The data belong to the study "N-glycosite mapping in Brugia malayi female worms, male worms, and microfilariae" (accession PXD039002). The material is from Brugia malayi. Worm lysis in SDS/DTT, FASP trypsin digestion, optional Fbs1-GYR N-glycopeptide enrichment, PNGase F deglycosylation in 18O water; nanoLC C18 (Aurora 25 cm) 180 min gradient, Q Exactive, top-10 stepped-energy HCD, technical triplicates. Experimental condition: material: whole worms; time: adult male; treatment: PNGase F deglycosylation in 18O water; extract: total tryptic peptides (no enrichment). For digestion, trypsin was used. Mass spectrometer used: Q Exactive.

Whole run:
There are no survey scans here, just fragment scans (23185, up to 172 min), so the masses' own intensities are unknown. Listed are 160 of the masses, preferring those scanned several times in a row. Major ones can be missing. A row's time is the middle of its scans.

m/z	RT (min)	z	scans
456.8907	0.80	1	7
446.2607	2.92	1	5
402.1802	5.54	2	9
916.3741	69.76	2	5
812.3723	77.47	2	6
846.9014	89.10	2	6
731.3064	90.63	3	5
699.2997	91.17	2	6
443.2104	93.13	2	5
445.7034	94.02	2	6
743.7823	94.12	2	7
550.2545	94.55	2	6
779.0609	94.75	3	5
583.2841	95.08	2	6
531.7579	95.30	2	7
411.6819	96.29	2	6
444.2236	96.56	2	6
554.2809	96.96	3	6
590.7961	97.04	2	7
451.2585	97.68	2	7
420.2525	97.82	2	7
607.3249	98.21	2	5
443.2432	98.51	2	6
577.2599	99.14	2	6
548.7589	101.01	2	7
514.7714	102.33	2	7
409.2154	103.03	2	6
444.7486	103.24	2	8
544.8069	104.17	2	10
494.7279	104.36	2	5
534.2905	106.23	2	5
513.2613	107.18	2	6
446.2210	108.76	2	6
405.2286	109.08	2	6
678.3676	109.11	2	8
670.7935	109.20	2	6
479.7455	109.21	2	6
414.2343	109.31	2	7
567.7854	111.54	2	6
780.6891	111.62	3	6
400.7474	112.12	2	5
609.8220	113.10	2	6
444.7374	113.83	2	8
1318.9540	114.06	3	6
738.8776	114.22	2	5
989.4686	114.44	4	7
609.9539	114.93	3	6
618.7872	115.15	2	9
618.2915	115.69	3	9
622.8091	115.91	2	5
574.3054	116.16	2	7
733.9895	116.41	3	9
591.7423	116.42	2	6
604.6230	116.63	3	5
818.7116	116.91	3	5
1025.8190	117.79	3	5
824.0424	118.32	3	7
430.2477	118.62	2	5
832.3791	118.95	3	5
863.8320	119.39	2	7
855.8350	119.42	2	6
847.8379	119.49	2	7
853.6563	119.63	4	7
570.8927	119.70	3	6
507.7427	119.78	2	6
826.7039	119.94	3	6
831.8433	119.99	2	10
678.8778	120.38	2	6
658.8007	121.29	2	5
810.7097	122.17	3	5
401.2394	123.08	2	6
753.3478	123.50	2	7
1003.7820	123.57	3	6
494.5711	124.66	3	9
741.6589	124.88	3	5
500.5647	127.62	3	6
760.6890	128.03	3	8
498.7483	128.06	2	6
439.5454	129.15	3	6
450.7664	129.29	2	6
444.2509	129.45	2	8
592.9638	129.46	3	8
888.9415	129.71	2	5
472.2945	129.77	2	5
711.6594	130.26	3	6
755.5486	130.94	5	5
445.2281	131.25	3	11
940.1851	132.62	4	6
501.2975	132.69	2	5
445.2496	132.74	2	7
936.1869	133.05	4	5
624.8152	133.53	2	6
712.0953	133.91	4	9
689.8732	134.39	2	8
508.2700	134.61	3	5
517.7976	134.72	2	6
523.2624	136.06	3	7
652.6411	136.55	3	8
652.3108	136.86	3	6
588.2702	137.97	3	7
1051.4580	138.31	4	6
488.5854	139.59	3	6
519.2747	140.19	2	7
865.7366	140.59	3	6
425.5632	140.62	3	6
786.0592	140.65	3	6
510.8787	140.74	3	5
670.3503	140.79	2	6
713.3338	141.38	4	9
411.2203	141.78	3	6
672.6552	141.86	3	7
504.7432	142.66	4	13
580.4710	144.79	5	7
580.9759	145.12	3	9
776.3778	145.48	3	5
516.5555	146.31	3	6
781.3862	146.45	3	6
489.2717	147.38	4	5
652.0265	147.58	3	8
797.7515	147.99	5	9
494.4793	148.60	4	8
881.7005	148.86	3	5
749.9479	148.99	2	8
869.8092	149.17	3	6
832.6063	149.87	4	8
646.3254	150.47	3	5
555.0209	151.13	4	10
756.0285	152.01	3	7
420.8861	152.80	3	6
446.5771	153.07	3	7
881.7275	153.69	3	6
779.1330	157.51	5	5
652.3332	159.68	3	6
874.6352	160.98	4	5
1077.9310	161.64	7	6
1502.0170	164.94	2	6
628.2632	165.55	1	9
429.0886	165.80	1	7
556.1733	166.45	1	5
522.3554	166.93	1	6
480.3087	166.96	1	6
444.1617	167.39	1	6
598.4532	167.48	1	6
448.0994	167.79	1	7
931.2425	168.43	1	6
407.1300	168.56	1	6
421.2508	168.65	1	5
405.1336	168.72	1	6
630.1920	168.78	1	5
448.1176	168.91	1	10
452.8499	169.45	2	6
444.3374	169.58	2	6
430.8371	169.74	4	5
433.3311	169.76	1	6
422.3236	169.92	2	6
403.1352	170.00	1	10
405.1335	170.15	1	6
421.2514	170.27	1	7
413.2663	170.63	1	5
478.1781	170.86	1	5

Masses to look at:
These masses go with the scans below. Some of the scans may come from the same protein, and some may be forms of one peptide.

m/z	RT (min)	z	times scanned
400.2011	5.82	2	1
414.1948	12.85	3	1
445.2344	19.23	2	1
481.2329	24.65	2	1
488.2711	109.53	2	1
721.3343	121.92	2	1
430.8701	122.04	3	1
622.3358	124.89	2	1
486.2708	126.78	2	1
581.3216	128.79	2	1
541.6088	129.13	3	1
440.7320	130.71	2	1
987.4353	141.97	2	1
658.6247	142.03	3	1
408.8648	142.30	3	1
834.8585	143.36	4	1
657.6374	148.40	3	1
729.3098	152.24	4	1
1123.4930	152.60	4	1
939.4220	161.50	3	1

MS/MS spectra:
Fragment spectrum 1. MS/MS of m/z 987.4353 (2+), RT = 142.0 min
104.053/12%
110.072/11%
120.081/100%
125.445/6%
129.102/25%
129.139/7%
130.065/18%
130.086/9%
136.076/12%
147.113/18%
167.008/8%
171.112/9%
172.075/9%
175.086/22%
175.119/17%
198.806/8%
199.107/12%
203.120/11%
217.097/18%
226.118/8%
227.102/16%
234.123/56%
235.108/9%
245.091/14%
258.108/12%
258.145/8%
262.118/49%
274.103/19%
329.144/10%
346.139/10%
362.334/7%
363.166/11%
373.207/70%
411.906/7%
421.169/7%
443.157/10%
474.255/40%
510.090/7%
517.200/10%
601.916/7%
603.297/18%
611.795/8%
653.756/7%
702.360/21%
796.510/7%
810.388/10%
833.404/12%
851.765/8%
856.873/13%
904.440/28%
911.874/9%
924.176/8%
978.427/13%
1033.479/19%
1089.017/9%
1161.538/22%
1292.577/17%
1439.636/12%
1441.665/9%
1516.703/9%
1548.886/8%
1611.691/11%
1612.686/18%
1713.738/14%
Best hit: NFTGDFMQEAMVETPEK
ID confidence: near certain, 99%
From: Bm8873, isoform c (Bm8873, A0A4E9FG11)
Matched peaks:
104.053/12% "Imm-M"
110.072/11% "?"
120.081/100% "Imm-F"
125.445/6% "?"
129.102/25% "y1-H2O"
129.139/7% "?"
130.065/18% "?"
130.086/9% "y1-NH3"
136.076/12% "?"
147.113/18% "y1"
167.008/8% "?"
171.112/9% "int. TP-CO"
172.075/9% "?"
175.086/22% "?"
175.119/17% "?"
198.806/8% "?"
199.107/12% "int. TP"
203.120/11% "?"
217.097/18% "?"
226.118/8% "?"
227.102/16% "int. PE"
234.123/56% "a2"
235.108/9% "?"
245.091/14% "b2-NH3"
258.108/12% "int. QE"
258.145/8% "y2-H2O"
262.118/49% "b2"
274.103/19% "int. TGD"
329.144/10% "int. QEA"
346.139/10% "b3-NH3"
362.334/7% "?"
363.166/11% "b3"
373.207/70% "y3"
411.906/7% "?"
421.169/7% "int. FTGD"
443.157/10% "?"
474.255/40% "y4"
510.090/7% "?"
517.200/10% "b5-H2O"
601.916/7% "?"
603.297/18% "y5"
611.795/8% "?"
653.756/7% "?"
702.360/21% "y6"
796.510/7% "?"
810.388/10% "?"
833.404/12% "y7"
851.765/8% "?"
856.873/13% "y15²⁺"
904.440/28% "y8"
911.874/9% "?"
924.176/8% "?"
978.427/13% "precursor-H2O²⁺"
1033.479/19% "y9"
1089.017/9% "?"
1161.538/22% "y10"
1292.577/17% "y11"
1439.636/12% "y12"
1441.665/9% "?"
1516.703/9% "?"
1548.886/8% "?"
1611.691/11% "y14"
1612.686/18% "y14 M+1"
1713.738/14% "?"

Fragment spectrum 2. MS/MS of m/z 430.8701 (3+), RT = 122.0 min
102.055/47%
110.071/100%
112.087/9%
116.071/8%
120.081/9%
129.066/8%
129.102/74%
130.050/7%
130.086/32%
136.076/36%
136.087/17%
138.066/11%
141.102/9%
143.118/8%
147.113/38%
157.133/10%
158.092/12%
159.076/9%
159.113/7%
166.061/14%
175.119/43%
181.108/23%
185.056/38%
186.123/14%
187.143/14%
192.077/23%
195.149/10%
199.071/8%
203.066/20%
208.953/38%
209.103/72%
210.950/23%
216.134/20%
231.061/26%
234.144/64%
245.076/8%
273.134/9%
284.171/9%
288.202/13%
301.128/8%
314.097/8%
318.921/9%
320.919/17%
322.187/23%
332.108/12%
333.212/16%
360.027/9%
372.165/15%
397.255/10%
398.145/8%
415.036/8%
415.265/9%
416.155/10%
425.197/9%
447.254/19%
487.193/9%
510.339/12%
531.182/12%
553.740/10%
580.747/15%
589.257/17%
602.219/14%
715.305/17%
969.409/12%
Best hit: IAHYDDENVSK
ID confidence: near certain, 99%
From: Bm8873, isoform c (Bm8873, A0A4E9FG11)
Matched peaks:
102.055/47% "Imm-E"
110.071/100% "Imm-H"
112.087/9% "?"
116.071/8% "?"
120.081/9% "?"
129.066/8% "?"
129.102/74% "y1-H2O"
130.050/7% "?"
130.086/32% "y1-NH3"
136.076/36% "Imm-Y"
136.087/17% "?"
138.066/11% "?"
141.102/9% "?"
143.118/8% "?"
147.113/38% "y1"
157.133/10% "a2"
158.092/12% "?"
159.076/9% "?"
159.113/7% "?"
166.061/14% "?"
175.119/43% "?"
181.108/23% "?"
185.056/38% "?"
186.123/14% "?"
187.143/14% "?"
192.077/23% "?"
195.149/10% "?"
199.071/8% "?"
203.066/20% "?"
208.953/38% "?"
209.103/72% "?"
210.950/23% "?"
216.134/20% "y2-H2O"
231.061/26% "?"
234.144/64% "y2"
245.076/8% "?"
273.134/9% "?"
284.171/9% "?"
288.202/13% "?"
301.128/8% "?"
314.097/8% "?"
318.921/9% "?"
320.919/17% "?"
322.187/23% "b3"
332.108/12% "?"
333.212/16% "y3"
360.027/9% "?"
372.165/15% "int. AHY"
397.255/10% "?"
398.145/8% "?"
415.036/8% "?"
415.265/9% "?"
416.155/10% "int. HYD"
425.197/9% "precursor-NH3³⁺"
447.254/19% "y4"
487.193/9% "int. AHYD"
510.339/12% "?"
531.182/12% "int. HYDD"
553.740/10% "y9²⁺"
580.747/15% "y10-NH3²⁺"
589.257/17% "y10²⁺"
602.219/14% "?"
715.305/17% "b6"
969.409/12% "y8"

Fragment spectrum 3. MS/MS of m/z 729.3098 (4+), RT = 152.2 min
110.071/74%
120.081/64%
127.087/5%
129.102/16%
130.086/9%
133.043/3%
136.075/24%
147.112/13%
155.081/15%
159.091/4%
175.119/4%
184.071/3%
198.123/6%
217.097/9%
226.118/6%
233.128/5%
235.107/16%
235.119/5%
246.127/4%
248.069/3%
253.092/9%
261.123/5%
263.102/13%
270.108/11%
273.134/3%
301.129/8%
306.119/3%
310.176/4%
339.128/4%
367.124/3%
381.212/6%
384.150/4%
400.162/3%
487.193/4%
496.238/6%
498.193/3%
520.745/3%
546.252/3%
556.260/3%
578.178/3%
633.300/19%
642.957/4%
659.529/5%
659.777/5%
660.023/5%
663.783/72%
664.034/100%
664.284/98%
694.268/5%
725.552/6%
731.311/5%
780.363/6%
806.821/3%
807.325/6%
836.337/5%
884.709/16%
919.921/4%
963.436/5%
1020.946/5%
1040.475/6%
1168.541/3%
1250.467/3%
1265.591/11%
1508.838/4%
Best hit: FDPGDNNNDSC[Carbamidomethyl]LYHPGAPYFHDAYK
ID confidence: near certain, 99%
From: BMA-CHP-1, isoform b (Bma-chp-1, A0A0K0JRP1)
Matched peaks:
110.071/74% "Imm-H"
120.081/64% "Imm-F"
127.087/5% "?"
129.102/16% "y1-H2O"
130.086/9% "y1-NH3"
133.043/3% "Imm-C(cam)"
136.075/24% "Imm-Y"
147.112/13% "y1"
155.081/15% "?"
159.091/4% "?"
175.119/4% "?"
184.071/3% "?"
198.123/6% "?"
217.097/9% "?"
226.118/6% "int. PGA"
233.128/5% "?"
235.107/16% "a2"
235.119/5% "?"
246.127/4% "?"
248.069/3% "?"
253.092/9% "?"
261.123/5% "?"
263.102/13% "b2"
270.108/11% "int. DPG"
273.134/3% "?"
301.129/8% "?"
306.119/3% "?"
310.176/4% "y2"
339.128/4% "?"
367.124/3% "?"
381.212/6% "y3"
384.150/4% "int. PGDN"
400.162/3% "int. FHD"
487.193/4% "int. HDAY"
496.238/6% "y4"
498.193/3% "int. PGDNN"
520.745/3% "y8²⁺"
546.252/3% "?"
556.260/3% "y9²⁺"
578.178/3% "?"
633.300/19% "y5"
642.957/4% "?"
659.529/5% "?"
659.777/5% "?"
660.023/5% "?"
663.783/72% "y23⁴⁺"
664.034/100% "y23⁴⁺ M+1"
664.284/98% "y23⁴⁺ M+2"
694.268/5% "?"
725.552/6% "?"
731.311/5% "int. PYFHDA"
780.363/6% "y6"
806.821/3% "?"
807.325/6% "?"
836.337/5% "?"
884.709/16% "y23³⁺"
919.921/4% "y15²⁺"
963.436/5% "y16²⁺"
1020.946/5% "y17²⁺"
1040.475/6% "y8"
1168.541/3% "y10"
1250.467/3% "?"
1265.591/11% "y11"
1508.838/4% "?"

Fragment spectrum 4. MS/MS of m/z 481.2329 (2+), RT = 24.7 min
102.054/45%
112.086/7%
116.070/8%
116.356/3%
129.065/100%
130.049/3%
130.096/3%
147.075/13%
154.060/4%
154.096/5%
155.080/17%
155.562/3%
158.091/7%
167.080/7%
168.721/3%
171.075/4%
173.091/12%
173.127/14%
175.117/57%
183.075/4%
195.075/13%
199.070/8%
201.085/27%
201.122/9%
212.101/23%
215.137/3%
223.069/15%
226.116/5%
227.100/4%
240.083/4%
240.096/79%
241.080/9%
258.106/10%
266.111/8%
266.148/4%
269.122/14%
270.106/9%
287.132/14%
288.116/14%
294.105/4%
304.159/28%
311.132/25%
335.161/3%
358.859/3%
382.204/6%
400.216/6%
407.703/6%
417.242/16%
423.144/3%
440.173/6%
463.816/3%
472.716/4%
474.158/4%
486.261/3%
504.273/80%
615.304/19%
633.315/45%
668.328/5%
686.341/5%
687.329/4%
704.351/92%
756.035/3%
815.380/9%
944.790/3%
Best hit: EQAESLER
ID confidence: near certain, 99%
From: Endoplasmic reticulum transmembrane protein (Bm6822, A0A0K0JPS3)
Matched peaks:
102.054/45% "a1"
112.086/7% "Imm-R-NH3"
116.070/8% "?"
116.356/3% "?"
129.065/100% "?"
130.049/3% "?"
130.096/3% "?"
147.075/13% "?"
154.060/4% "?"
154.096/5% "?"
155.080/17% "?"
155.562/3% "?"
158.091/7% "y1-NH3"
167.080/7% "?"
168.721/3% "?"
171.075/4% "?"
173.091/12% "int. AE-CO"
173.127/14% "int. SL-CO"
175.117/57% "y1"
183.075/4% "int. AE-H2O"
195.075/13% "?"
199.070/8% "?"
201.085/27% "int. AE"
201.122/9% "int. SL"
212.101/23% "?"
215.137/3% "?"
223.069/15% "?"
226.116/5% "?"
227.100/4% "?"
240.083/4% "?"
240.096/79% "b2-H2O"
241.080/9% "b2-NH3"
258.106/10% "b2"
266.111/8% "?"
266.148/4% "?"
269.122/14% "?"
270.106/9% "int. AES-H2O"
287.132/14% "y2-NH3"
288.116/14% "int. AES"
294.105/4% "?"
304.159/28% "y2"
311.132/25% "b3-H2O"
335.161/3% "?"
358.859/3% "?"
382.204/6% "?"
400.216/6% "y3-NH3"
407.703/6% "y7-H2O²⁺"
417.242/16% "y3"
423.144/3% "?"
440.173/6% "b4-H2O"
463.816/3% "?"
472.716/4% "precursor-NH3²⁺"
474.158/4% "?"
486.261/3% "y4-H2O"
504.273/80% "y4"
615.304/19% "y5-H2O"
633.315/45% "y5"
668.328/5% "?"
686.341/5% "y6-H2O"
687.329/4% "y6-NH3"
704.351/92% "y6"
756.035/3% "?"
815.380/9% "y7-NH3"
944.790/3% "?"

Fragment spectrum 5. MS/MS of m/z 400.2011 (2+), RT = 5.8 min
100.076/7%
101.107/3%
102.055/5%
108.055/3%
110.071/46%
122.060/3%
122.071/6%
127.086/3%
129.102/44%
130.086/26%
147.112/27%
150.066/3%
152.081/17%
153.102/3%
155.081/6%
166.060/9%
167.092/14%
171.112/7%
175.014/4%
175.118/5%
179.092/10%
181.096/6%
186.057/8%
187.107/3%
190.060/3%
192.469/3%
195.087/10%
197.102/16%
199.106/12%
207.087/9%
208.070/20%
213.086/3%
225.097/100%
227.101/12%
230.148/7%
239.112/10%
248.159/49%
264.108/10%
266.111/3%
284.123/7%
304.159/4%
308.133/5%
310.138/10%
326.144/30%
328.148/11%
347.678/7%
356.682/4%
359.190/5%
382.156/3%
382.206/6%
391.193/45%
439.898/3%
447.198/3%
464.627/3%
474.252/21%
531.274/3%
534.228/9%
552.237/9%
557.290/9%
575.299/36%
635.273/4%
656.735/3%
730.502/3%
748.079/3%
Best hit: SHTPETK
ID confidence: near certain, 99%
From: Bm8873, isoform c (Bm8873, A0A4E9FG11)
Matched peaks:
100.076/7% "?"
101.107/3% "Imm-K"
102.055/5% "Imm-E"
108.055/3% "?"
110.071/46% "Imm-H"
122.060/3% "?"
122.071/6% "?"
127.086/3% "?"
129.102/44% "y1-H2O"
130.086/26% "y1-NH3"
147.112/27% "y1"
150.066/3% "?"
152.081/17% "?"
153.102/3% "?"
155.081/6% "?"
166.060/9% "?"
167.092/14% "?"
171.112/7% "int. TP-CO"
175.014/4% "?"
175.118/5% "?"
179.092/10% "?"
181.096/6% "int. TP-H2O"
186.057/8% "?"
187.107/3% "?"
190.060/3% "?"
192.469/3% "?"
195.087/10% "?"
197.102/16% "a2"
199.106/12% "int. TP"
207.087/9% "b2-H2O"
208.070/20% "?"
213.086/3% "?"
225.097/100% "b2"
227.101/12% "int. PE"
230.148/7% "y2-H2O"
239.112/10% "int. HT"
248.159/49% "y2"
264.108/10% "?"
266.111/3% "?"
284.123/7% "?"
304.159/4% "?"
308.133/5% "b3-H2O"
310.138/10% "int. TPE-H2O"
326.144/30% "b3"
328.148/11% "int. TPE"
347.678/7% "y6-H2O²⁺"
356.682/4% "y6²⁺"
359.190/5% "y3-H2O"
382.156/3% "?"
382.206/6% "?"
391.193/45% "precursor-H2O²⁺"
439.898/3% "?"
447.198/3% "?"
464.627/3% "?"
474.252/21% "y4"
531.274/3% "?"
534.228/9% "b5-H2O"
552.237/9% "b5"
557.290/9% "y5-H2O"
575.299/36% "y5"
635.273/4% "b6-H2O"
656.735/3% "?"
730.502/3% "?"
748.079/3% "?"

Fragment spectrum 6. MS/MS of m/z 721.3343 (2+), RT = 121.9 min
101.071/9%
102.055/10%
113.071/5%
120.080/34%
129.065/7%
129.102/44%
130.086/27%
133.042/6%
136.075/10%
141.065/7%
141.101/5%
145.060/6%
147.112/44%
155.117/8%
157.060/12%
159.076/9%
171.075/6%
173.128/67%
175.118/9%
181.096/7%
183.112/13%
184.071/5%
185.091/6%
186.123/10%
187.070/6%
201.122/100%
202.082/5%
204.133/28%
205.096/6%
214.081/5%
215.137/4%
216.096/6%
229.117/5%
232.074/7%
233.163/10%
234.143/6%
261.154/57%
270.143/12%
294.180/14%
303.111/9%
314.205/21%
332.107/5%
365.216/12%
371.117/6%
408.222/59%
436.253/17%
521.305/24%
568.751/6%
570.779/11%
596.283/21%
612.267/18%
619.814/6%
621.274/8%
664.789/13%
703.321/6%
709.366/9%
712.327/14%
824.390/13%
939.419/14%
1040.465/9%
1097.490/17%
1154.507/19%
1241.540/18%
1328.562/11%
Best hit: LSSGGTDDIC[Carbamidomethyl]AAFK
ID confidence: near certain, 99%
From: Bm8873, isoform c (Bm8873, A0A4E9FG11)
Matched peaks:
101.071/9% "?"
102.055/10% "?"
113.071/5% "?"
120.080/34% "Imm-F"
129.065/7% "?"
129.102/44% "y1-H2O"
130.086/27% "y1-NH3"
133.042/6% "Imm-C(cam)"
136.075/10% "?"
141.065/7% "int. GT-H2O"
141.101/5% "?"
145.060/6% "int. SG"
147.112/44% "y1"
155.117/8% "?"
157.060/12% "?"
159.076/9% "int. GT"
171.075/6% "?"
173.128/67% "a2"
175.118/9% "?"
181.096/7% "?"
183.112/13% "b2-H2O"
184.071/5% "int. SGG-H2O"
185.091/6% "?"
186.123/10% "?"
187.070/6% "?"
201.122/100% "b2"
202.082/5% "int. SGG"
204.133/28% "?"
205.096/6% "?"
214.081/5% "?"
215.137/4% "?"
216.096/6% "int. GGT"
229.117/5% "int. DI"
232.074/7% "int. C[Carbamidomethyl]A"
233.163/10% "?"
234.143/6% "?"
261.154/57% "?"
270.143/12% "b3-H2O"
294.180/14% "y2"
303.111/9% "int. C[Carbamidomethyl]AA"
314.205/21% "?"
332.107/5% "int. TDD"
365.216/12% "y3"
371.117/6% "?"
408.222/59% "?"
436.253/17% "y4"
521.305/24% "?"
568.751/6% "y11-H2O²⁺"
570.779/11% "?"
596.283/21% "y5"
612.267/18% "y12-H2O²⁺"
619.814/6% "?"
621.274/8% "y12²⁺"
664.789/13% "y13²⁺"
703.321/6% "?"
709.366/9% "y6"
712.327/14% "precursor-H2O²⁺"
824.390/13% "y7"
939.419/14% "y8"
1040.465/9% "y9"
1097.490/17% "y10"
1154.507/19% "y11"
1241.540/18% "y12"
1328.562/11% "y13"

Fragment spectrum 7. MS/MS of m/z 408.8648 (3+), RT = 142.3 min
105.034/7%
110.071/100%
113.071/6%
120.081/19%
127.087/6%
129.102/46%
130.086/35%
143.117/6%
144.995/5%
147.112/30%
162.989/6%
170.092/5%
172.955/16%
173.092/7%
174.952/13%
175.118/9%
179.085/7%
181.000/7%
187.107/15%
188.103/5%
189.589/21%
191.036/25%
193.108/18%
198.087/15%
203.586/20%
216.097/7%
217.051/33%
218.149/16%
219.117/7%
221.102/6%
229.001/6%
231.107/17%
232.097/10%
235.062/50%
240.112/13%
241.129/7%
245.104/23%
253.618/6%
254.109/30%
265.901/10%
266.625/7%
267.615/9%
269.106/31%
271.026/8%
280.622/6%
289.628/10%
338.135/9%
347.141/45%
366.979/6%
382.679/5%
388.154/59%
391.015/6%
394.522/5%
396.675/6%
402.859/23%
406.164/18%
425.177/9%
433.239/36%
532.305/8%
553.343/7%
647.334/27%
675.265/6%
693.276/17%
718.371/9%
Best hit: HMHTADVGGTAK
ID confidence: near certain, 99%
From: Isocitrate dehydrogenase [NAD] subunit, mitochondrial (Bm7104, A0A4E9EW33)
Matched peaks:
105.034/7% "?"
110.071/100% "Imm-H"
113.071/6% "?"
120.081/19% "?"
127.087/6% "?"
129.102/46% "y1-H2O"
130.086/35% "y1-NH3"
143.117/6% "?"
144.995/5% "?"
147.112/30% "y1"
162.989/6% "?"
170.092/5% "?"
172.955/16% "?"
173.092/7% "int. TA"
174.952/13% "?"
175.118/9% "?"
179.085/7% "?"
181.000/7% "?"
187.107/15% "?"
188.103/5% "?"
189.589/21% "?"
191.036/25% "?"
193.108/18% "?"
198.087/15% "int. GGT-H2O"
203.586/20% "b3²⁺"
216.097/7% "int. GGT"
217.051/33% "?"
218.149/16% "y2"
219.117/7% "?"
221.102/6% "?"
229.001/6% "?"
231.107/17% "?"
232.097/10% "?"
235.062/50% "?"
240.112/13% "?"
241.129/7% "?"
245.104/23% "b4-H2O²⁺"
253.618/6% "?"
254.109/30% "b4²⁺"
265.901/10% "?"
266.625/7% "?"
267.615/9% "?"
269.106/31% "b2"
271.026/8% "?"
280.622/6% "b5-H2O²⁺"
289.628/10% "b5²⁺"
338.135/9% "b6-H2O²⁺"
347.141/45% "b6²⁺"
366.979/6% "?"
382.679/5% "?"
388.154/59% "b3-H2O"
391.015/6% "?"
394.522/5% "?"
396.675/6% "b7²⁺"
402.859/23% "precursor-H2O³⁺"
406.164/18% "b3"
425.177/9% "int. HTAD"
433.239/36% "y5"
532.305/8% "y6"
553.343/7% "?"
647.334/27% "y7"
675.265/6% "b6-H2O"
693.276/17% "b6"
718.371/9% "y8"

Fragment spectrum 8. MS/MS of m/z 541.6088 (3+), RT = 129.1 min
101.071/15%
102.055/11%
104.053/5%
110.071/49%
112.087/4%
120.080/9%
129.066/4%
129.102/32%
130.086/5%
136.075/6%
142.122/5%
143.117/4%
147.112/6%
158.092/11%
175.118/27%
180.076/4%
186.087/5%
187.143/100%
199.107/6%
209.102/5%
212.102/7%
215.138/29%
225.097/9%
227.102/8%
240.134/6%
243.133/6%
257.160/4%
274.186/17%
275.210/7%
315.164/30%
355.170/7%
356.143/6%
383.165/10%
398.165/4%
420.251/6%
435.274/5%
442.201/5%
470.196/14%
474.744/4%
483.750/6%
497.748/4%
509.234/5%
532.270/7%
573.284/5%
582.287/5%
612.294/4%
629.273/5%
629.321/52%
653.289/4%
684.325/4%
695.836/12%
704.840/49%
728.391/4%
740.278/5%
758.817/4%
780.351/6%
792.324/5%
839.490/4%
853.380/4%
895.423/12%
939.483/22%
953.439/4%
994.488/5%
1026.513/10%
Best hit: TLSSAHSPNVPEEVR
ID confidence: near certain, 99%
From: PPM-type phosphatase domain-containing protein (Bma-fem-2, A0A4E9F1P8)
Matched peaks:
101.071/15% "?"
102.055/11% "Imm-E"
104.053/5% "?"
110.071/49% "Imm-H"
112.087/4% "Imm-R-NH3"
120.080/9% "?"
129.066/4% "?"
129.102/32% "?"
130.086/5% "?"
136.075/6% "?"
142.122/5% "?"
143.117/4% "?"
147.112/6% "?"
158.092/11% "y1-NH3"
175.118/27% "y1"
180.076/4% "?"
186.087/5% "?"
187.143/100% "a2"
199.107/6% "int. PE-CO"
209.102/5% "int. AH"
212.102/7% "int. PN"
215.138/29% "b2"
225.097/9% "int. HS"
227.102/8% "int. PE"
240.134/6% "?"
243.133/6% "?"
257.160/4% "y2-NH3"
274.186/17% "y2"
275.210/7% "?"
315.164/30% "y5²⁺"
355.170/7% "?"
356.143/6% "int. PEE"
383.165/10% "int. SSAH"
398.165/4% "?"
420.251/6% "?"
435.274/5% "?"
442.201/5% "?"
470.196/14% "?"
474.744/4% "?"
483.750/6% "?"
497.748/4% "b10²⁺"
509.234/5% "?"
532.270/7% "y4"
573.284/5% "y10-H2O²⁺"
582.287/5% "y10²⁺"
612.294/4% "y5-NH3"
629.273/5% "?"
629.321/52% "y5"
653.289/4% "?"
684.325/4% "b7"
695.836/12% "y13-H2O²⁺"
704.840/49% "y13²⁺"
728.391/4% "y6"
740.278/5% "?"
758.817/4% "?"
780.351/6% "?"
792.324/5% "?"
839.490/4% "?"
853.380/4% "?"
895.423/12% "b9"
939.483/22% "y8"
953.439/4% "?"
994.488/5% "b10"
1026.513/10% "y9"

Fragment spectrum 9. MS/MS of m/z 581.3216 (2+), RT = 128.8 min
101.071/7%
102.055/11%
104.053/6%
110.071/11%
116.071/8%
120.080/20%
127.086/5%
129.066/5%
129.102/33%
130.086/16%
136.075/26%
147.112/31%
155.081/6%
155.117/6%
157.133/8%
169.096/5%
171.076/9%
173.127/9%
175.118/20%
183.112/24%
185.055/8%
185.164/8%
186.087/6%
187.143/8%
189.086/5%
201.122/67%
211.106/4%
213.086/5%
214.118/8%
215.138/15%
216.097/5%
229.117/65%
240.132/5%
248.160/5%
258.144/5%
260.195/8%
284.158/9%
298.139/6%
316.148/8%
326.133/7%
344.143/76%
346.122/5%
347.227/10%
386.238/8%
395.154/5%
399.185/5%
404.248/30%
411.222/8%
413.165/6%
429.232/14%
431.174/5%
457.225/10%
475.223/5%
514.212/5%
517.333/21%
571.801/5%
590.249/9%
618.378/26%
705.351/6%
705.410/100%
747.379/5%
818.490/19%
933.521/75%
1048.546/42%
Best hit: LDDLSTIGSLK
ID confidence: near certain, 99%
From: BMA-TAG-273, isoform z (Bm6903, A0A1P6CAK3)
Matched peaks:
101.071/7% "?"
102.055/11% "?"
104.053/6% "?"
110.071/11% "?"
116.071/8% "?"
120.080/20% "?"
127.086/5% "?"
129.066/5% "?"
129.102/33% "y1-H2O"
130.086/16% "y1-NH3"
136.075/26% "?"
147.112/31% "y1"
155.081/6% "?"
155.117/6% "?"
157.133/8% "?"
169.096/5% "?"
171.076/9% "int. ST-H2O"
173.127/9% "?"
175.118/20% "?"
183.112/24% "?"
185.055/8% "?"
185.164/8% "?"
186.087/6% "?"
187.143/8% "int. TI-CO"
189.086/5% "int. ST"
201.122/67% "a2"
211.106/4% "b2-H2O"
213.086/5% "?"
214.118/8% "?"
215.138/15% "int. TI"
216.097/5% "?"
229.117/65% "b2"
240.132/5% "int. IGS-H2O"
248.160/5% "?"
258.144/5% "int. IGS"
260.195/8% "y2"
284.158/9% "?"
298.139/6% "?"
316.148/8% "a3"
326.133/7% "b3-H2O"
344.143/76% "b3"
346.122/5% "?"
347.227/10% "y3"
386.238/8% "y4-H2O"
395.154/5% "?"
399.185/5% "?"
404.248/30% "y4"
411.222/8% "?"
413.165/6% "?"
429.232/14% "a4"
431.174/5% "int. DDLS"
457.225/10% "b4"
475.223/5% "?"
514.212/5% "?"
517.333/21% "y5"
571.801/5% "?"
590.249/9% "?"
618.378/26% "y6"
705.351/6% "?"
705.410/100% "y7"
747.379/5% "?"
818.490/19% "y8"
933.521/75% "y9"
1048.546/42% "y10"

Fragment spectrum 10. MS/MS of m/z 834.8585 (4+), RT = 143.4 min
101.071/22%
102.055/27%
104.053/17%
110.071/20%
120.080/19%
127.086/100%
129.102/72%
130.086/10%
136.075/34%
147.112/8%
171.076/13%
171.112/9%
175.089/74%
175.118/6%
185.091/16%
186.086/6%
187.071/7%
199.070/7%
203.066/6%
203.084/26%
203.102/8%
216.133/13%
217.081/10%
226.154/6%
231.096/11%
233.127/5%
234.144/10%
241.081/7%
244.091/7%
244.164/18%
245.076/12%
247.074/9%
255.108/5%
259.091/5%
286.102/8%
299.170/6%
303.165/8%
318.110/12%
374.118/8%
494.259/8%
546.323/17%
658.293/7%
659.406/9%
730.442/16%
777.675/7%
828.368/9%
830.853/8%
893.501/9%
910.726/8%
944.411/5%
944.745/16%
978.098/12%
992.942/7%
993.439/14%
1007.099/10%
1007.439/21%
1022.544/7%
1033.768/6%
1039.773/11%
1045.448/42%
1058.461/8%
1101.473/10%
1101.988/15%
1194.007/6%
Best hit: AMDSTTTEVDEKMEDEEEDEEYAISSKPK
ID confidence: very likely, 90%
From: BMA-TAG-273, isoform z (Bm6903, A0A1P6CAK3)
Matched peaks:
101.071/22% "?"
102.055/27% "Imm-E"
104.053/17% "Imm-M"
110.071/20% "?"
120.080/19% "?"
127.086/100% "?"
129.102/72% "y1-H2O"
130.086/10% "y1-NH3"
136.075/34% "Imm-Y"
147.112/8% "y1"
171.076/13% "?"
171.112/9% "?"
175.089/74% "a2"
175.118/6% "?"
185.091/16% "?"
186.086/6% "?"
187.071/7% "?"
199.070/7% "?"
203.066/6% "?"
203.084/26% "b2"
203.102/8% "?"
216.133/13% "?"
217.081/10% "?"
226.154/6% "y2-H2O"
231.096/11% "?"
233.127/5% "?"
234.144/10% "?"
241.081/7% "?"
244.091/7% "?"
244.164/18% "y2"
245.076/12% "?"
247.074/9% "?"
255.108/5% "?"
259.091/5% "?"
286.102/8% "?"
299.170/6% "?"
303.165/8% "int. SSK"
318.110/12% "b3"
374.118/8% "int. EDE"
494.259/8% "?"
546.323/17% "y5"
658.293/7% "?"
659.406/9% "y6"
730.442/16% "y7"
777.675/7% "?"
828.368/9% "?"
830.853/8% "?"
893.501/9% "y8"
910.726/8% "y23³⁺"
944.411/5% "y24³⁺"
944.745/16% "y24³⁺ M+1"
978.098/12% "y25³⁺"
992.942/7% "?"
993.439/14% "?"
1007.099/10% "y26³⁺"
1007.439/21% "y26³⁺ M+1"
1022.544/7% "y9"
1033.768/6% "?"
1039.773/11% "?"
1045.448/42% "y27³⁺"
1058.461/8% "?"
1101.473/10% "?"
1101.988/15% "?"
1194.007/6% "?"

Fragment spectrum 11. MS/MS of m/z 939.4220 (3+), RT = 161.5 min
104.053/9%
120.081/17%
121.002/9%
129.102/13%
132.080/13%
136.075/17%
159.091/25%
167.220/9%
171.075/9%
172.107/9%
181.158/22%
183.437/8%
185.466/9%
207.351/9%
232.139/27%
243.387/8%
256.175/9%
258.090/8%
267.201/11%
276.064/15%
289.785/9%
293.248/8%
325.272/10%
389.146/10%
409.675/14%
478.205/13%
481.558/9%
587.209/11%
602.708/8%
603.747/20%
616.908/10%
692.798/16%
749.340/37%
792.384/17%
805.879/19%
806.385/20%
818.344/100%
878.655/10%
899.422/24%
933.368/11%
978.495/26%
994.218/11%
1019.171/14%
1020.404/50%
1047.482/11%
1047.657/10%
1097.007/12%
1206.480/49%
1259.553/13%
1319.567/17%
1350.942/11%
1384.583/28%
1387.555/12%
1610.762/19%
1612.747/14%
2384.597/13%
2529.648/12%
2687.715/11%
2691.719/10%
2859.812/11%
Best hit: VRQPPDDGIMC[Carbamidomethyl]DLLWSDPQDMDGR
ID confidence: very likely, 90%
From: protein-serine/threonine phosphatase (bma-pph-5, A0A0I9N687)
Matched peaks:
104.053/9% "Imm-M"
120.081/17% "b2-NH3²⁺"
121.002/9% "?"
129.102/13% "?"
132.080/13% "?"
136.075/17% "?"
159.091/25% "Imm-W"
167.220/9% "?"
171.075/9% "?"
172.107/9% "?"
181.158/22% "?"
183.437/8% "?"
185.466/9% "?"
207.351/9% "?"
232.139/27% "y2"
243.387/8% "?"
256.175/9% "b2"
258.090/8% "?"
267.201/11% "?"
276.064/15% "int. C[Carbamidomethyl]D"
289.785/9% "?"
293.248/8% "?"
325.272/10% "?"
389.146/10% "int. C[Carbamidomethyl]DL"
409.675/14% "y7²⁺"
478.205/13% "y4"
481.558/9% "?"
587.209/11% "int. PQDMD"
602.708/8% "?"
603.747/20% "y10²⁺"
616.908/10% "?"
692.798/16% "b12²⁺"
749.340/37% "b13²⁺"
792.384/17% "?"
805.879/19% "b14²⁺"
806.385/20% "b14²⁺ M+1"
818.344/100% "y7"
878.655/10% "?"
899.422/24% "?"
933.368/11% "y8"
978.495/26% "b9"
994.218/11% "?"
1019.171/14% "?"
1020.404/50% "y9"
1047.482/11% "?"
1047.657/10% "?"
1097.007/12% "?"
1206.480/49% "y10"
1259.553/13% "?"
1319.567/17% "y11"
1350.942/11% "?"
1384.583/28% "b12"
1387.555/12% "?"
1610.762/19% "b14"
1612.747/14% "?"
2384.597/13% "?"
2529.648/12% "?"
2687.715/11% "?"
2691.719/10% "?"
2859.812/11% "?"

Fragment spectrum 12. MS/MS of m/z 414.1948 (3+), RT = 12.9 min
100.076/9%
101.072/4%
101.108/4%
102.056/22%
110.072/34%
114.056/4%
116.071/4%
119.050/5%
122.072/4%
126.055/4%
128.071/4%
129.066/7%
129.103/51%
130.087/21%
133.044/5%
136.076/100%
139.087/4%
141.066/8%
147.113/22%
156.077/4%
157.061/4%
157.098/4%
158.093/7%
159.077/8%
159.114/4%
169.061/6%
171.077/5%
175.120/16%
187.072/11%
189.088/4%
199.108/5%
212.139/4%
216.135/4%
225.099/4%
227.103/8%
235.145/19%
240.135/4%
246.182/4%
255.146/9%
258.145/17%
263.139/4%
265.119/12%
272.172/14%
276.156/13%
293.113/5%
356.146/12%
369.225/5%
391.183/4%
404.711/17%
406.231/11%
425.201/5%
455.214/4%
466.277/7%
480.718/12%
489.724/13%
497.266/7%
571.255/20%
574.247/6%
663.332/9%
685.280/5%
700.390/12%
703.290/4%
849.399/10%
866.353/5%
Best hit: VYEGEGSKDEK
ID confidence: near certain, 99%
From: BMA-CHP-1, isoform b (Bma-chp-1, A0A0K0JRP1)
Matched peaks:
100.076/9% "?"
101.072/4% "?"
101.108/4% "Imm-K"
102.056/22% "Imm-E"
110.072/34% "?"
114.056/4% "?"
116.071/4% "?"
119.050/5% "?"
122.072/4% "?"
126.055/4% "?"
128.071/4% "?"
129.066/7% "?"
129.103/51% "y1-H2O"
130.087/21% "y1-NH3"
133.044/5% "?"
136.076/100% "Imm-Y"
139.087/4% "?"
141.066/8% "?"
147.113/22% "y1"
156.077/4% "?"
157.061/4% "?"
157.098/4% "?"
158.093/7% "?"
159.077/8% "?"
159.114/4% "?"
169.061/6% "?"
171.077/5% "?"
175.120/16% "?"
187.072/11% "?"
189.088/4% "?"
199.108/5% "?"
212.139/4% "?"
216.135/4% "?"
225.099/4% "?"
227.103/8% "?"
235.145/19% "a2"
240.135/4% "?"
246.182/4% "?"
255.146/9% "?"
258.145/17% "y2-H2O"
263.139/4% "b2"
265.119/12% "?"
272.172/14% "?"
276.156/13% "y2"
293.113/5% "?"
356.146/12% "?"
369.225/5% "?"
391.183/4% "y3"
404.711/17% "?"
406.231/11% "?"
425.201/5% "y8²⁺"
455.214/4% "?"
466.277/7% "?"
480.718/12% "y9-H2O²⁺"
489.724/13% "y9²⁺"
497.266/7% "?"
571.255/20% "y10²⁺"
574.247/6% "?"
663.332/9% "y6"
685.280/5% "?"
700.390/12% "?"
703.290/4% "?"
849.399/10% "y8"
866.353/5% "?"

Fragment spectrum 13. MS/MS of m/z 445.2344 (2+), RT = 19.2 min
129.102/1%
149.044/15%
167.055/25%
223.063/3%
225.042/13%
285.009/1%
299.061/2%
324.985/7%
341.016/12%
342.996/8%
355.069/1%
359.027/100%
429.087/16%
Best hit: ATQIEAEK
ID confidence: toss-up, 60%
Alternatives: anything else, toss-up, 40%
From: BMA-NPP-9, isoform f (Bma-npp-9, A0A1I9G0Y7), if the peptide is right
Matched peaks:
129.102/1% "y1-H2O"
149.044/15% "?"
167.055/25% "?"
223.063/3% "?"
225.042/13% "?"
285.009/1% "?"
299.061/2% "?"
324.985/7% "?"
341.016/12% "?"
342.996/8% "?"
355.069/1% "?"
359.027/100% "?"
429.087/16% "?"

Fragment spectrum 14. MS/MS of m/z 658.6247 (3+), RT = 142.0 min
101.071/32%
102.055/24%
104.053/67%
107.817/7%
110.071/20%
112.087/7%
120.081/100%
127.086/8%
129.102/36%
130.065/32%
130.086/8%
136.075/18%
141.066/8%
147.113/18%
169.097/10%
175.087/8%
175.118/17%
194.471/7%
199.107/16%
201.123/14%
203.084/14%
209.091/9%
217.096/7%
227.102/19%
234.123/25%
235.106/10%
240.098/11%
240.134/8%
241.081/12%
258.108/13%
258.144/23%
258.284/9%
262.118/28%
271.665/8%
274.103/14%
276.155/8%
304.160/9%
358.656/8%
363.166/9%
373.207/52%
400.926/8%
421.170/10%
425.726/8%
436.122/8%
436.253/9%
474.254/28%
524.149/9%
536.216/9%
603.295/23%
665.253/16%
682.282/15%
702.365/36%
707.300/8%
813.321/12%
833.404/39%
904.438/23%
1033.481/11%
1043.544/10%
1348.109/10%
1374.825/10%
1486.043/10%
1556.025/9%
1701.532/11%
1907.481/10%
Same neutral mass as scan 1, at another charge and at about the same time. Recurring here: scan 1's y1, y3, y4, y5, y6, y7, y8 and y9.
Best hit: NFTGDFMQEAMVETPEK
ID confidence: near certain, 99%
From: Bm8873, isoform c (Bm8873, A0A4E9FG11)
Matched peaks:
101.071/32% "Imm-Q"
102.055/24% "Imm-E"
104.053/67% "Imm-M"
107.817/7% "?"
110.071/20% "?"
112.087/7% "?"
120.081/100% "Imm-F"
127.086/8% "?"
129.102/36% "y1-H2O"
130.065/32% "?"
130.086/8% "y1-NH3"
136.075/18% "?"
141.066/8% "?"
147.113/18% "y1"
169.097/10% "?"
175.087/8% "?"
175.118/17% "?"
194.471/7% "?"
199.107/16% "int. TP"
201.123/14% "?"
203.084/14% "int. AM"
209.091/9% "int. PE-H2O"
217.096/7% "?"
227.102/19% "int. PE"
234.123/25% "a2"
235.106/10% "?"
240.098/11% "int. QE-H2O"
240.134/8% "?"
241.081/12% "?"
258.108/13% "int. QE"
258.144/23% "y2-H2O"
258.284/9% "?"
262.118/28% "b2"
271.665/8% "?"
274.103/14% "int. TGD"
276.155/8% "y2"
304.160/9% "?"
358.656/8% "?"
363.166/9% "b3"
373.207/52% "y3"
400.926/8% "?"
421.170/10% "int. FTGD"
425.726/8% "?"
436.122/8% "?"
436.253/9% "?"
474.254/28% "y4"
524.149/9% "?"
536.216/9% "int. FMQE"
603.295/23% "y5"
665.253/16% "b6-NH3"
682.282/15% "b6"
702.365/36% "y6"
707.300/8% "?"
813.321/12% "b7"
833.404/39% "y7"
904.438/23% "y8"
1033.481/11% "y9"
1043.544/10% "?"
1348.109/10% "?"
1374.825/10% "?"
1486.043/10% "?"
1556.025/9% "?"
1701.532/11% "?"
1907.481/10% "?"

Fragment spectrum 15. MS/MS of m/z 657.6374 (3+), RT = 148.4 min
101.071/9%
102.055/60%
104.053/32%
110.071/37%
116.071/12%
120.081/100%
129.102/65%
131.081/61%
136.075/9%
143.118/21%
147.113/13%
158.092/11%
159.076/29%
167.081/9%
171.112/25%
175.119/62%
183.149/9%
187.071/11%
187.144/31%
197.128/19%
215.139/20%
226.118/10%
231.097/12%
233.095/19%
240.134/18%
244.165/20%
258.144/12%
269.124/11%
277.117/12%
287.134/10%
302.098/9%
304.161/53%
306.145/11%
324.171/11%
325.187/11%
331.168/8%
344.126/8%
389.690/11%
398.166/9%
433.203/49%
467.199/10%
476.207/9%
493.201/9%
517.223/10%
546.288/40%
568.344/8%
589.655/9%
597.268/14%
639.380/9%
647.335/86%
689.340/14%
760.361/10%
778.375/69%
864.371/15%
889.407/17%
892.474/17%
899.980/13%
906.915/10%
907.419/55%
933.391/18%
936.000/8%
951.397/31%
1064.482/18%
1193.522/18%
Best hit: SAFEKGEDSLEMTLEER
ID confidence: near certain, 99%
From: BMA-TAG-273, isoform z (Bm6903, A0A1P6CAK3)
Matched peaks:
101.071/9% "?"
102.055/60% "Imm-E"
104.053/32% "Imm-M"
110.071/37% "?"
116.071/12% "?"
120.081/100% "Imm-F"
129.102/65% "?"
131.081/61% "a2"
136.075/9% "?"
143.118/21% "?"
147.113/13% "?"
158.092/11% "y1-NH3"
159.076/29% "b2"
167.081/9% "?"
171.112/25% "?"
175.119/62% "y1"
183.149/9% "?"
187.071/11% "int. GE"
187.144/31% "int. TL-CO"
197.128/19% "int. TL-H2O"
215.139/20% "int. TL"
226.118/10% "?"
231.097/12% "?"
233.095/19% "int. MT"
240.134/18% "int. EK-H2O"
244.165/20% "?"
258.144/12% "int. EK"
269.124/11% "?"
277.117/12% "int. FE"
287.134/10% "y2-NH3"
302.098/9% "int. GED"
304.161/53% "y2"
306.145/11% "b3"
324.171/11% "y5²⁺"
325.187/11% "?"
331.168/8% "?"
344.126/8% "?"
389.690/11% "y6²⁺"
398.166/9% "?"
433.203/49% "y3"
467.199/10% "b9-H2O²⁺"
476.207/9% "b9²⁺"
493.201/9% "?"
517.223/10% "?"
546.288/40% "y4"
568.344/8% "?"
589.655/9% "?"
597.268/14% "b11²⁺"
639.380/9% "?"
647.335/86% "y5"
689.340/14% "?"
760.361/10% "y6-H2O"
778.375/69% "y6"
864.371/15% "b8"
889.407/17% "y7-H2O"
892.474/17% "?"
899.980/13% "?"
906.915/10% "y15²⁺"
907.419/55% "y7"
933.391/18% "b9-H2O"
936.000/8% "?"
951.397/31% "b9"
1064.482/18% "b10"
1193.522/18% "b11"

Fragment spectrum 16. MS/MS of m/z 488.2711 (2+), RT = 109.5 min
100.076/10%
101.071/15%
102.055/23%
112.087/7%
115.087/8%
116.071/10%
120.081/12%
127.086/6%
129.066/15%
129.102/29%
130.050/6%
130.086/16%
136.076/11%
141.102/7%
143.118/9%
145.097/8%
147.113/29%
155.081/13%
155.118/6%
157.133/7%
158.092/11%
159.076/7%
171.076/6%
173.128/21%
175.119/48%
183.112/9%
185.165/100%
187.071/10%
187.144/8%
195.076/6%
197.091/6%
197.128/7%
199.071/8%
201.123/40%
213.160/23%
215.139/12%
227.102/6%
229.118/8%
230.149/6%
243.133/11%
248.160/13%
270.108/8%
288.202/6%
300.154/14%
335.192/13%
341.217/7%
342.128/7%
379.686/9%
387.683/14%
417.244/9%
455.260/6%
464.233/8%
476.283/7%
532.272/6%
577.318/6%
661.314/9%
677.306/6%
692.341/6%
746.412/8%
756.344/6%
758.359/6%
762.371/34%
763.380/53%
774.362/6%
Best hit: VIADIESTK
ID confidence: near certain, 99%
From: Trehalase (Bma-tre-3.2, A0A4E9F891)
Matched peaks:
100.076/10% "?"
101.071/15% "?"
102.055/23% "Imm-E"
112.087/7% "?"
115.087/8% "?"
116.071/10% "?"
120.081/12% "?"
127.086/6% "?"
129.066/15% "?"
129.102/29% "y1-H2O"
130.050/6% "?"
130.086/16% "y1-NH3"
136.076/11% "?"
141.102/7% "?"
143.118/9% "?"
145.097/8% "?"
147.113/29% "y1"
155.081/13% "?"
155.118/6% "?"
157.133/7% "?"
158.092/11% "?"
159.076/7% "?"
171.076/6% "?"
173.128/21% "?"
175.119/48% "?"
183.112/9% "?"
185.165/100% "a2"
187.071/10% "?"
187.144/8% "?"
195.076/6% "?"
197.091/6% "?"
197.128/7% "?"
199.071/8% "?"
201.123/40% "?"
213.160/23% "b2"
215.139/12% "?"
227.102/6% "?"
229.118/8% "?"
230.149/6% "y2-H2O"
243.133/11% "?"
248.160/13% "y2"
270.108/8% "?"
288.202/6% "?"
300.154/14% "int. IAD"
335.192/13% "y3"
341.217/7% "?"
342.128/7% "?"
379.686/9% "?"
387.683/14% "?"
417.244/9% "?"
455.260/6% "?"
464.233/8% "y4"
476.283/7% "?"
532.272/6% "?"
577.318/6% "y5"
661.314/9% "?"
677.306/6% "?"
692.341/6% "y6"
746.412/8% "?"
756.344/6% "?"
758.359/6% "?"
762.371/34% "?"
763.380/53% "y7"
774.362/6% "?"

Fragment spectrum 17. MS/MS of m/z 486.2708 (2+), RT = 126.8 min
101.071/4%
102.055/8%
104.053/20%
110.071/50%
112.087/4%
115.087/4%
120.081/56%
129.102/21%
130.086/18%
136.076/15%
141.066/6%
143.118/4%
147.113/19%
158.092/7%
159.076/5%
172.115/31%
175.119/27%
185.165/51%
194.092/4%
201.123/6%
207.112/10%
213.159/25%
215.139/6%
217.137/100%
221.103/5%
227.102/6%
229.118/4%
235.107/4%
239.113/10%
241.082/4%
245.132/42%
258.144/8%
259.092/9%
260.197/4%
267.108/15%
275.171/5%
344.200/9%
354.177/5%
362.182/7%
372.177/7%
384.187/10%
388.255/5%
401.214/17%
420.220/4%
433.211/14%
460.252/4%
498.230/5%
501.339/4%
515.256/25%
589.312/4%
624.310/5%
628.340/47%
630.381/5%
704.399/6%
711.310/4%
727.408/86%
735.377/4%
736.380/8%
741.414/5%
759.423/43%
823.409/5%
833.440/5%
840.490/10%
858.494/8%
Best hit: MIVLNPER
ID confidence: near certain, 99%
From: Bm8873, isoform c (Bm8873, A0A4E9FG11)
Matched peaks:
101.071/4% "?"
102.055/8% "Imm-E"
104.053/20% "Imm-M"
110.071/50% "?"
112.087/4% "Imm-R-NH3"
115.087/4% "?"
120.081/56% "?"
129.102/21% "?"
130.086/18% "?"
136.076/15% "?"
141.066/6% "?"
143.118/4% "?"
147.113/19% "?"
158.092/7% "y1-NH3"
159.076/5% "?"
172.115/31% "?"
175.119/27% "y1"
185.165/51% "int. IV-CO"
194.092/4% "?"
201.123/6% "?"
207.112/10% "?"
213.159/25% "int. IV"
215.139/6% "?"
217.137/100% "a2"
221.103/5% "?"
227.102/6% "int. PE"
229.118/4% "?"
235.107/4% "?"
239.113/10% "?"
241.082/4% "?"
245.132/42% "b2"
258.144/8% "?"
259.092/9% "?"
260.197/4% "?"
267.108/15% "?"
275.171/5% "?"
344.200/9% "b3"
354.177/5% "?"
362.182/7% "?"
372.177/7% "?"
384.187/10% "y3-NH3"
388.255/5% "?"
401.214/17% "y3"
420.220/4% "?"
433.211/14% "?"
460.252/4% "?"
498.230/5% "y4-NH3"
501.339/4% "?"
515.256/25% "y4"
589.312/4% "?"
624.310/5% "?"
628.340/47% "y5"
630.381/5% "?"
704.399/6% "?"
711.310/4% "?"
727.408/86% "y6"
735.377/4% "?"
736.380/8% "?"
741.414/5% "?"
759.423/43% "?"
823.409/5% "?"
833.440/5% "?"
840.490/10% "y7"
858.494/8% "?"

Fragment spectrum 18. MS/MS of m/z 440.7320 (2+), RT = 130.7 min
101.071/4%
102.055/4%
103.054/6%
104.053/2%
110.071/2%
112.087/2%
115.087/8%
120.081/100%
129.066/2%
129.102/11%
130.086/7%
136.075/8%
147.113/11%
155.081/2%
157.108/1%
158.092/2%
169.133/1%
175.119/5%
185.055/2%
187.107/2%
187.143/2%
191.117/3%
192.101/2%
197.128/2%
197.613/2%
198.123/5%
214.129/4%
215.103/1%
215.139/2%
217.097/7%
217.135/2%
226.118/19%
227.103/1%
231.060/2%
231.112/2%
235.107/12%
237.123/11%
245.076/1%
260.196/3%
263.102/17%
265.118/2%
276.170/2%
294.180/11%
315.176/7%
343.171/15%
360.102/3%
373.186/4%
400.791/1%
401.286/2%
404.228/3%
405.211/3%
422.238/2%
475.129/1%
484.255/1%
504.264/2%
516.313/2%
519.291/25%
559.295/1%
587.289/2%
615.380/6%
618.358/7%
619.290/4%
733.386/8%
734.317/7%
Best hit: FDVPQFK
ID confidence: near certain, 99%
From: Isocitrate dehydrogenase [NAD] subunit, mitochondrial (Bm7104, A0A4E9EW33)
Matched peaks:
101.071/4% "Imm-Q"
102.055/4% "?"
103.054/6% "?"
104.053/2% "?"
110.071/2% "?"
112.087/2% "?"
115.087/8% "?"
120.081/100% "Imm-F"
129.066/2% "?"
129.102/11% "y1-H2O"
130.086/7% "y1-NH3"
136.075/8% "?"
147.113/11% "y1"
155.081/2% "?"
157.108/1% "?"
158.092/2% "?"
169.133/1% "int. VP-CO"
175.119/5% "?"
185.055/2% "?"
187.107/2% "int. DV-CO"
187.143/2% "?"
191.117/3% "?"
192.101/2% "?"
197.128/2% "int. VP"
197.613/2% "?"
198.123/5% "int. PQ-CO"
214.129/4% "?"
215.103/1% "int. DV"
215.139/2% "?"
217.097/7% "?"
217.135/2% "?"
226.118/19% "int. PQ"
227.103/1% "?"
231.060/2% "?"
231.112/2% "?"
235.107/12% "a2"
237.123/11% "?"
245.076/1% "?"
260.196/3% "?"
263.102/17% "b2"
265.118/2% "?"
276.170/2% "y2-H2O"
294.180/11% "y2"
315.176/7% "?"
343.171/15% "?"
360.102/3% "?"
373.186/4% "int. PQF"
400.791/1% "?"
401.286/2% "?"
404.228/3% "y3-H2O"
405.211/3% "y3-NH3"
422.238/2% "y3"
475.129/1% "?"
484.255/1% "?"
504.264/2% "?"
516.313/2% "?"
519.291/25% "y4"
559.295/1% "?"
587.289/2% "?"
615.380/6% "?"
618.358/7% "y5"
619.290/4% "?"
733.386/8% "y6"
734.317/7% "?"

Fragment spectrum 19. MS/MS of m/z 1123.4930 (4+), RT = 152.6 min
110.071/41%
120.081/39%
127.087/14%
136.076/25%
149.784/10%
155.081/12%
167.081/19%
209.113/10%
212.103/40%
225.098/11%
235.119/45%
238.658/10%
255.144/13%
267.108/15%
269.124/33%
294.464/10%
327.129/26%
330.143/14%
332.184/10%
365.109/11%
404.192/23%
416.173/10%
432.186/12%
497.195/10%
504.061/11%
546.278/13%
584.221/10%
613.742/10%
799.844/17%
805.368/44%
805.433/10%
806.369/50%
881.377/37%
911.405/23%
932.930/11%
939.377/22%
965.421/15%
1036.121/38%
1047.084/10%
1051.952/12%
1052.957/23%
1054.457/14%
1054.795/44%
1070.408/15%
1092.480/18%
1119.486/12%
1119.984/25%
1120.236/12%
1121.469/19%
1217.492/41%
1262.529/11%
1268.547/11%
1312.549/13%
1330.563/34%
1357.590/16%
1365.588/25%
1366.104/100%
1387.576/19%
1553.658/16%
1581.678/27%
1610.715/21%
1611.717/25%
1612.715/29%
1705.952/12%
Best hit: EGGLEHSNDMFIGPNYPNDSTIYTNDPHLNC[Carbamidomethyl]QSNLC[Carbamidomethyl]NPR
ID confidence: very likely, 90%
From: Bm9345 (Bm9345, A0A0I9N898)
Matched peaks:
110.071/41% "Imm-H"
120.081/39% "Imm-F"
127.087/14% "?"
136.076/25% "Imm-Y"
149.784/10% "?"
155.081/12% "?"
167.081/19% "?"
209.113/10% "?"
212.103/40% "?"
225.098/11% "?"
235.119/45% "?"
238.658/10% "?"
255.144/13% "y2-NH3"
267.108/15% "?"
269.124/33% "int. GPN"
294.464/10% "?"
327.129/26% "int. PND"
330.143/14% "?"
332.184/10% "?"
365.109/11% "?"
404.192/23% "?"
416.173/10% "?"
432.186/12% "int. GPNY"
497.195/10% "?"
504.061/11% "?"
546.278/13% "?"
584.221/10% "?"
613.742/10% "?"
799.844/17% "b15²⁺"
805.368/44% "y13²⁺"
805.433/10% "?"
806.369/50% "?"
881.377/37% "b16²⁺"
911.405/23% "?"
932.930/11% "?"
939.377/22% "b9"
965.421/15% "?"
1036.121/38% "?"
1047.084/10% "?"
1051.952/12% "y17²⁺"
1052.957/23% "?"
1054.457/14% "y27³⁺"
1054.795/44% "y27³⁺ M+1"
1070.408/15% "b10"
1092.480/18% "?"
1119.486/12% "?"
1119.984/25% "?"
1120.236/12% "?"
1121.469/19% "?"
1217.492/41% "b11"
1262.529/11% "y10"
1268.547/11% "?"
1312.549/13% "b12-H2O"
1330.563/34% "b12"
1357.590/16% "y11-H2O"
1365.588/25% "y23²⁺"
1366.104/100% "?"
1387.576/19% "b13"
1553.658/16% "?"
1581.678/27% "b15-NH3"
1610.715/21% "?"
1611.717/25% "?"
1612.715/29% "?"
1705.952/12% "?"

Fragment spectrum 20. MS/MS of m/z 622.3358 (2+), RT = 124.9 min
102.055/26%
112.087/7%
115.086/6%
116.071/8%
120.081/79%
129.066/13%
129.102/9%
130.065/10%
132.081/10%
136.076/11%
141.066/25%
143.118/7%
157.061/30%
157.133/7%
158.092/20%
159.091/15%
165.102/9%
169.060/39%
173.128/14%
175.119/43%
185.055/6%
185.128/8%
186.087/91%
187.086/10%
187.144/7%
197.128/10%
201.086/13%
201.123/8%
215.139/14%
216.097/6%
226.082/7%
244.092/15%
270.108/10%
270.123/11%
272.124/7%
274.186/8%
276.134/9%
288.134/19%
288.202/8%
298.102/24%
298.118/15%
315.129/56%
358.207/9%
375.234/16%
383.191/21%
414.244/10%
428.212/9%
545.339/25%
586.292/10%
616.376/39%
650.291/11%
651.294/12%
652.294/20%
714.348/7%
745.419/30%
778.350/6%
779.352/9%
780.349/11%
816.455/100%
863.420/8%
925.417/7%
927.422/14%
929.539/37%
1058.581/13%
Best hit: ANEIAEAGISLR
ID confidence: near certain, 99%
From: Bm8873, isoform c (Bm8873, A0A4E9FG11)
Matched peaks:
102.055/26% "Imm-E"
112.087/7% "Imm-R-NH3"
115.086/6% "?"
116.071/8% "?"
120.081/79% "?"
129.066/13% "int. AG"
129.102/9% "?"
130.065/10% "?"
132.081/10% "?"
136.076/11% "?"
141.066/25% "?"
143.118/7% "?"
157.061/30% "?"
157.133/7% "int. IA-CO"
158.092/20% "a2"
159.091/15% "?"
165.102/9% "?"
169.060/39% "b2-NH3"
173.128/14% "int. IS-CO"
175.119/43% "y1"
185.055/6% "?"
185.128/8% "int. IA"
186.087/91% "b2"
187.086/10% "?"
187.144/7% "?"
197.128/10% "?"
201.086/13% "int. AE"
201.123/8% "int. IS"
215.139/14% "?"
216.097/6% "int. NE-CO"
226.082/7% "int. NE-H2O"
244.092/15% "int. NE"
270.108/10% "?"
270.123/11% "?"
272.124/7% "int. AEA"
274.186/8% "?"
276.134/9% "?"
288.134/19% "?"
288.202/8% "y2"
298.102/24% "b3-NH3"
298.118/15% "?"
315.129/56% "b3"
358.207/9% "y3-NH3"
375.234/16% "y3"
383.191/21% "?"
414.244/10% "?"
428.212/9% "b4"
545.339/25% "y5"
586.292/10% "?"
616.376/39% "y6"
650.291/11% "?"
651.294/12% "?"
652.294/20% "?"
714.348/7% "?"
745.419/30% "y7"
778.350/6% "?"
779.352/9% "?"
780.349/11% "?"
816.455/100% "y8"
863.420/8% "?"
925.417/7% "?"
927.422/14% "?"
929.539/37% "y9"
1058.581/13% "y10"

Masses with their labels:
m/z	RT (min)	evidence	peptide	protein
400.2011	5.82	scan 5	SHTPETK	Bm8873, isoform c (A0A4E9FG11)
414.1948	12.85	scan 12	VYEGEGSKDEK	Bma-chp-1
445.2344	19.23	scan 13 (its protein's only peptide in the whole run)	ATQIEAEK (uncertain)	Bma-npp-9, if the peptide is right (rests on one peptide)
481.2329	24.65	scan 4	EQAESLER	Endoplasmic reticulum transmembrane protein (A0A0K0JPS3)
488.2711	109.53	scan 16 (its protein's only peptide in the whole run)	VIADIESTK	Bma-tre-3.2 (rests on one peptide)
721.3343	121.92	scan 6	LSSGGTDDIC[Carbamidomethyl]AAFK	Bm8873, isoform c (A0A4E9FG11)
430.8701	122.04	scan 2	IAHYDDENVSK	Bm8873, isoform c (A0A4E9FG11)
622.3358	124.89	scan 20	ANEIAEAGISLR	Bm8873, isoform c (A0A4E9FG11)
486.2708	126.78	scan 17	MIVLNPER	Bm8873, isoform c (A0A4E9FG11)
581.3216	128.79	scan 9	LDDLSTIGSLK	BMA-TAG-273, isoform z (A0A1P6CAK3)
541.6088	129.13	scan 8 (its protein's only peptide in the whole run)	TLSSAHSPNVPEEVR	Bma-fem-2 (rests on one peptide)
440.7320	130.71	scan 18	FDVPQFK	Isocitrate dehydrogenase [NAD] subunit, mitochondrial (A0A4E9EW33)
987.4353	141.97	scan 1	NFTGDFMQEAMVETPEK	Bm8873, isoform c (A0A4E9FG11)
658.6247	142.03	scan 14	NFTGDFMQEAMVETPEK	Bm8873, isoform c (A0A4E9FG11)
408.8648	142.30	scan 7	HMHTADVGGTAK	Isocitrate dehydrogenase [NAD] subunit, mitochondrial (A0A4E9EW33)
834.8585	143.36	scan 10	AMDSTTTEVDEKMEDEEEDEEYAISSKPK	BMA-TAG-273, isoform z (A0A1P6CAK3)
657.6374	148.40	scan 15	SAFEKGEDSLEMTLEER	BMA-TAG-273, isoform z (A0A1P6CAK3)
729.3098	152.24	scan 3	FDPGDNNNDSC[Carbamidomethyl]LYHPGAPYFHDAYK	Bma-chp-1
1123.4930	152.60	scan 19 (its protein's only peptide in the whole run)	EGGLEHSNDMFIGPNYPNDSTIYTNDPHLNC[Carbamidomethyl]QSNLC[Carbamidomethyl]NPR	Bm9345 (A0A0I9N898) (rests on one peptide)
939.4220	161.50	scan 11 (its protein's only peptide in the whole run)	VRQPPDDGIMC[Carbamidomethyl]DLLWSDPQDMDGR	bma-pph-5 (rests on one peptide)

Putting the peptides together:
- Scans 1, 2, 5, 6, 14, 17 and 20: 6 peptides of Bm8873, isoform c (Bm8873, A0A4E9FG11). These scans cover residues 163-170, 327-333, 484-500, 548-558, 883-894 and 904-917 of its 920 residues.
- Scans 3 and 12: 2 peptides of BMA-CHP-1, isoform b (Bma-chp-1, A0A0K0JRP1). These scans cover residues 52-76 and 191-201 of its 351 residues.
- Scans 7 and 18: 2 peptides of Isocitrate dehydrogenase [NAD] subunit, mitochondrial (Bm7104, A0A4E9EW33). These scans cover residues 129-135 and 367-378 of its 474 residues.
- Scans 9, 10 and 15: 3 peptides of BMA-TAG-273, isoform z (Bm6903, A0A1P6CAK3). These scans cover residues 255-283, 296-306 and 512-528 of its 796 residues.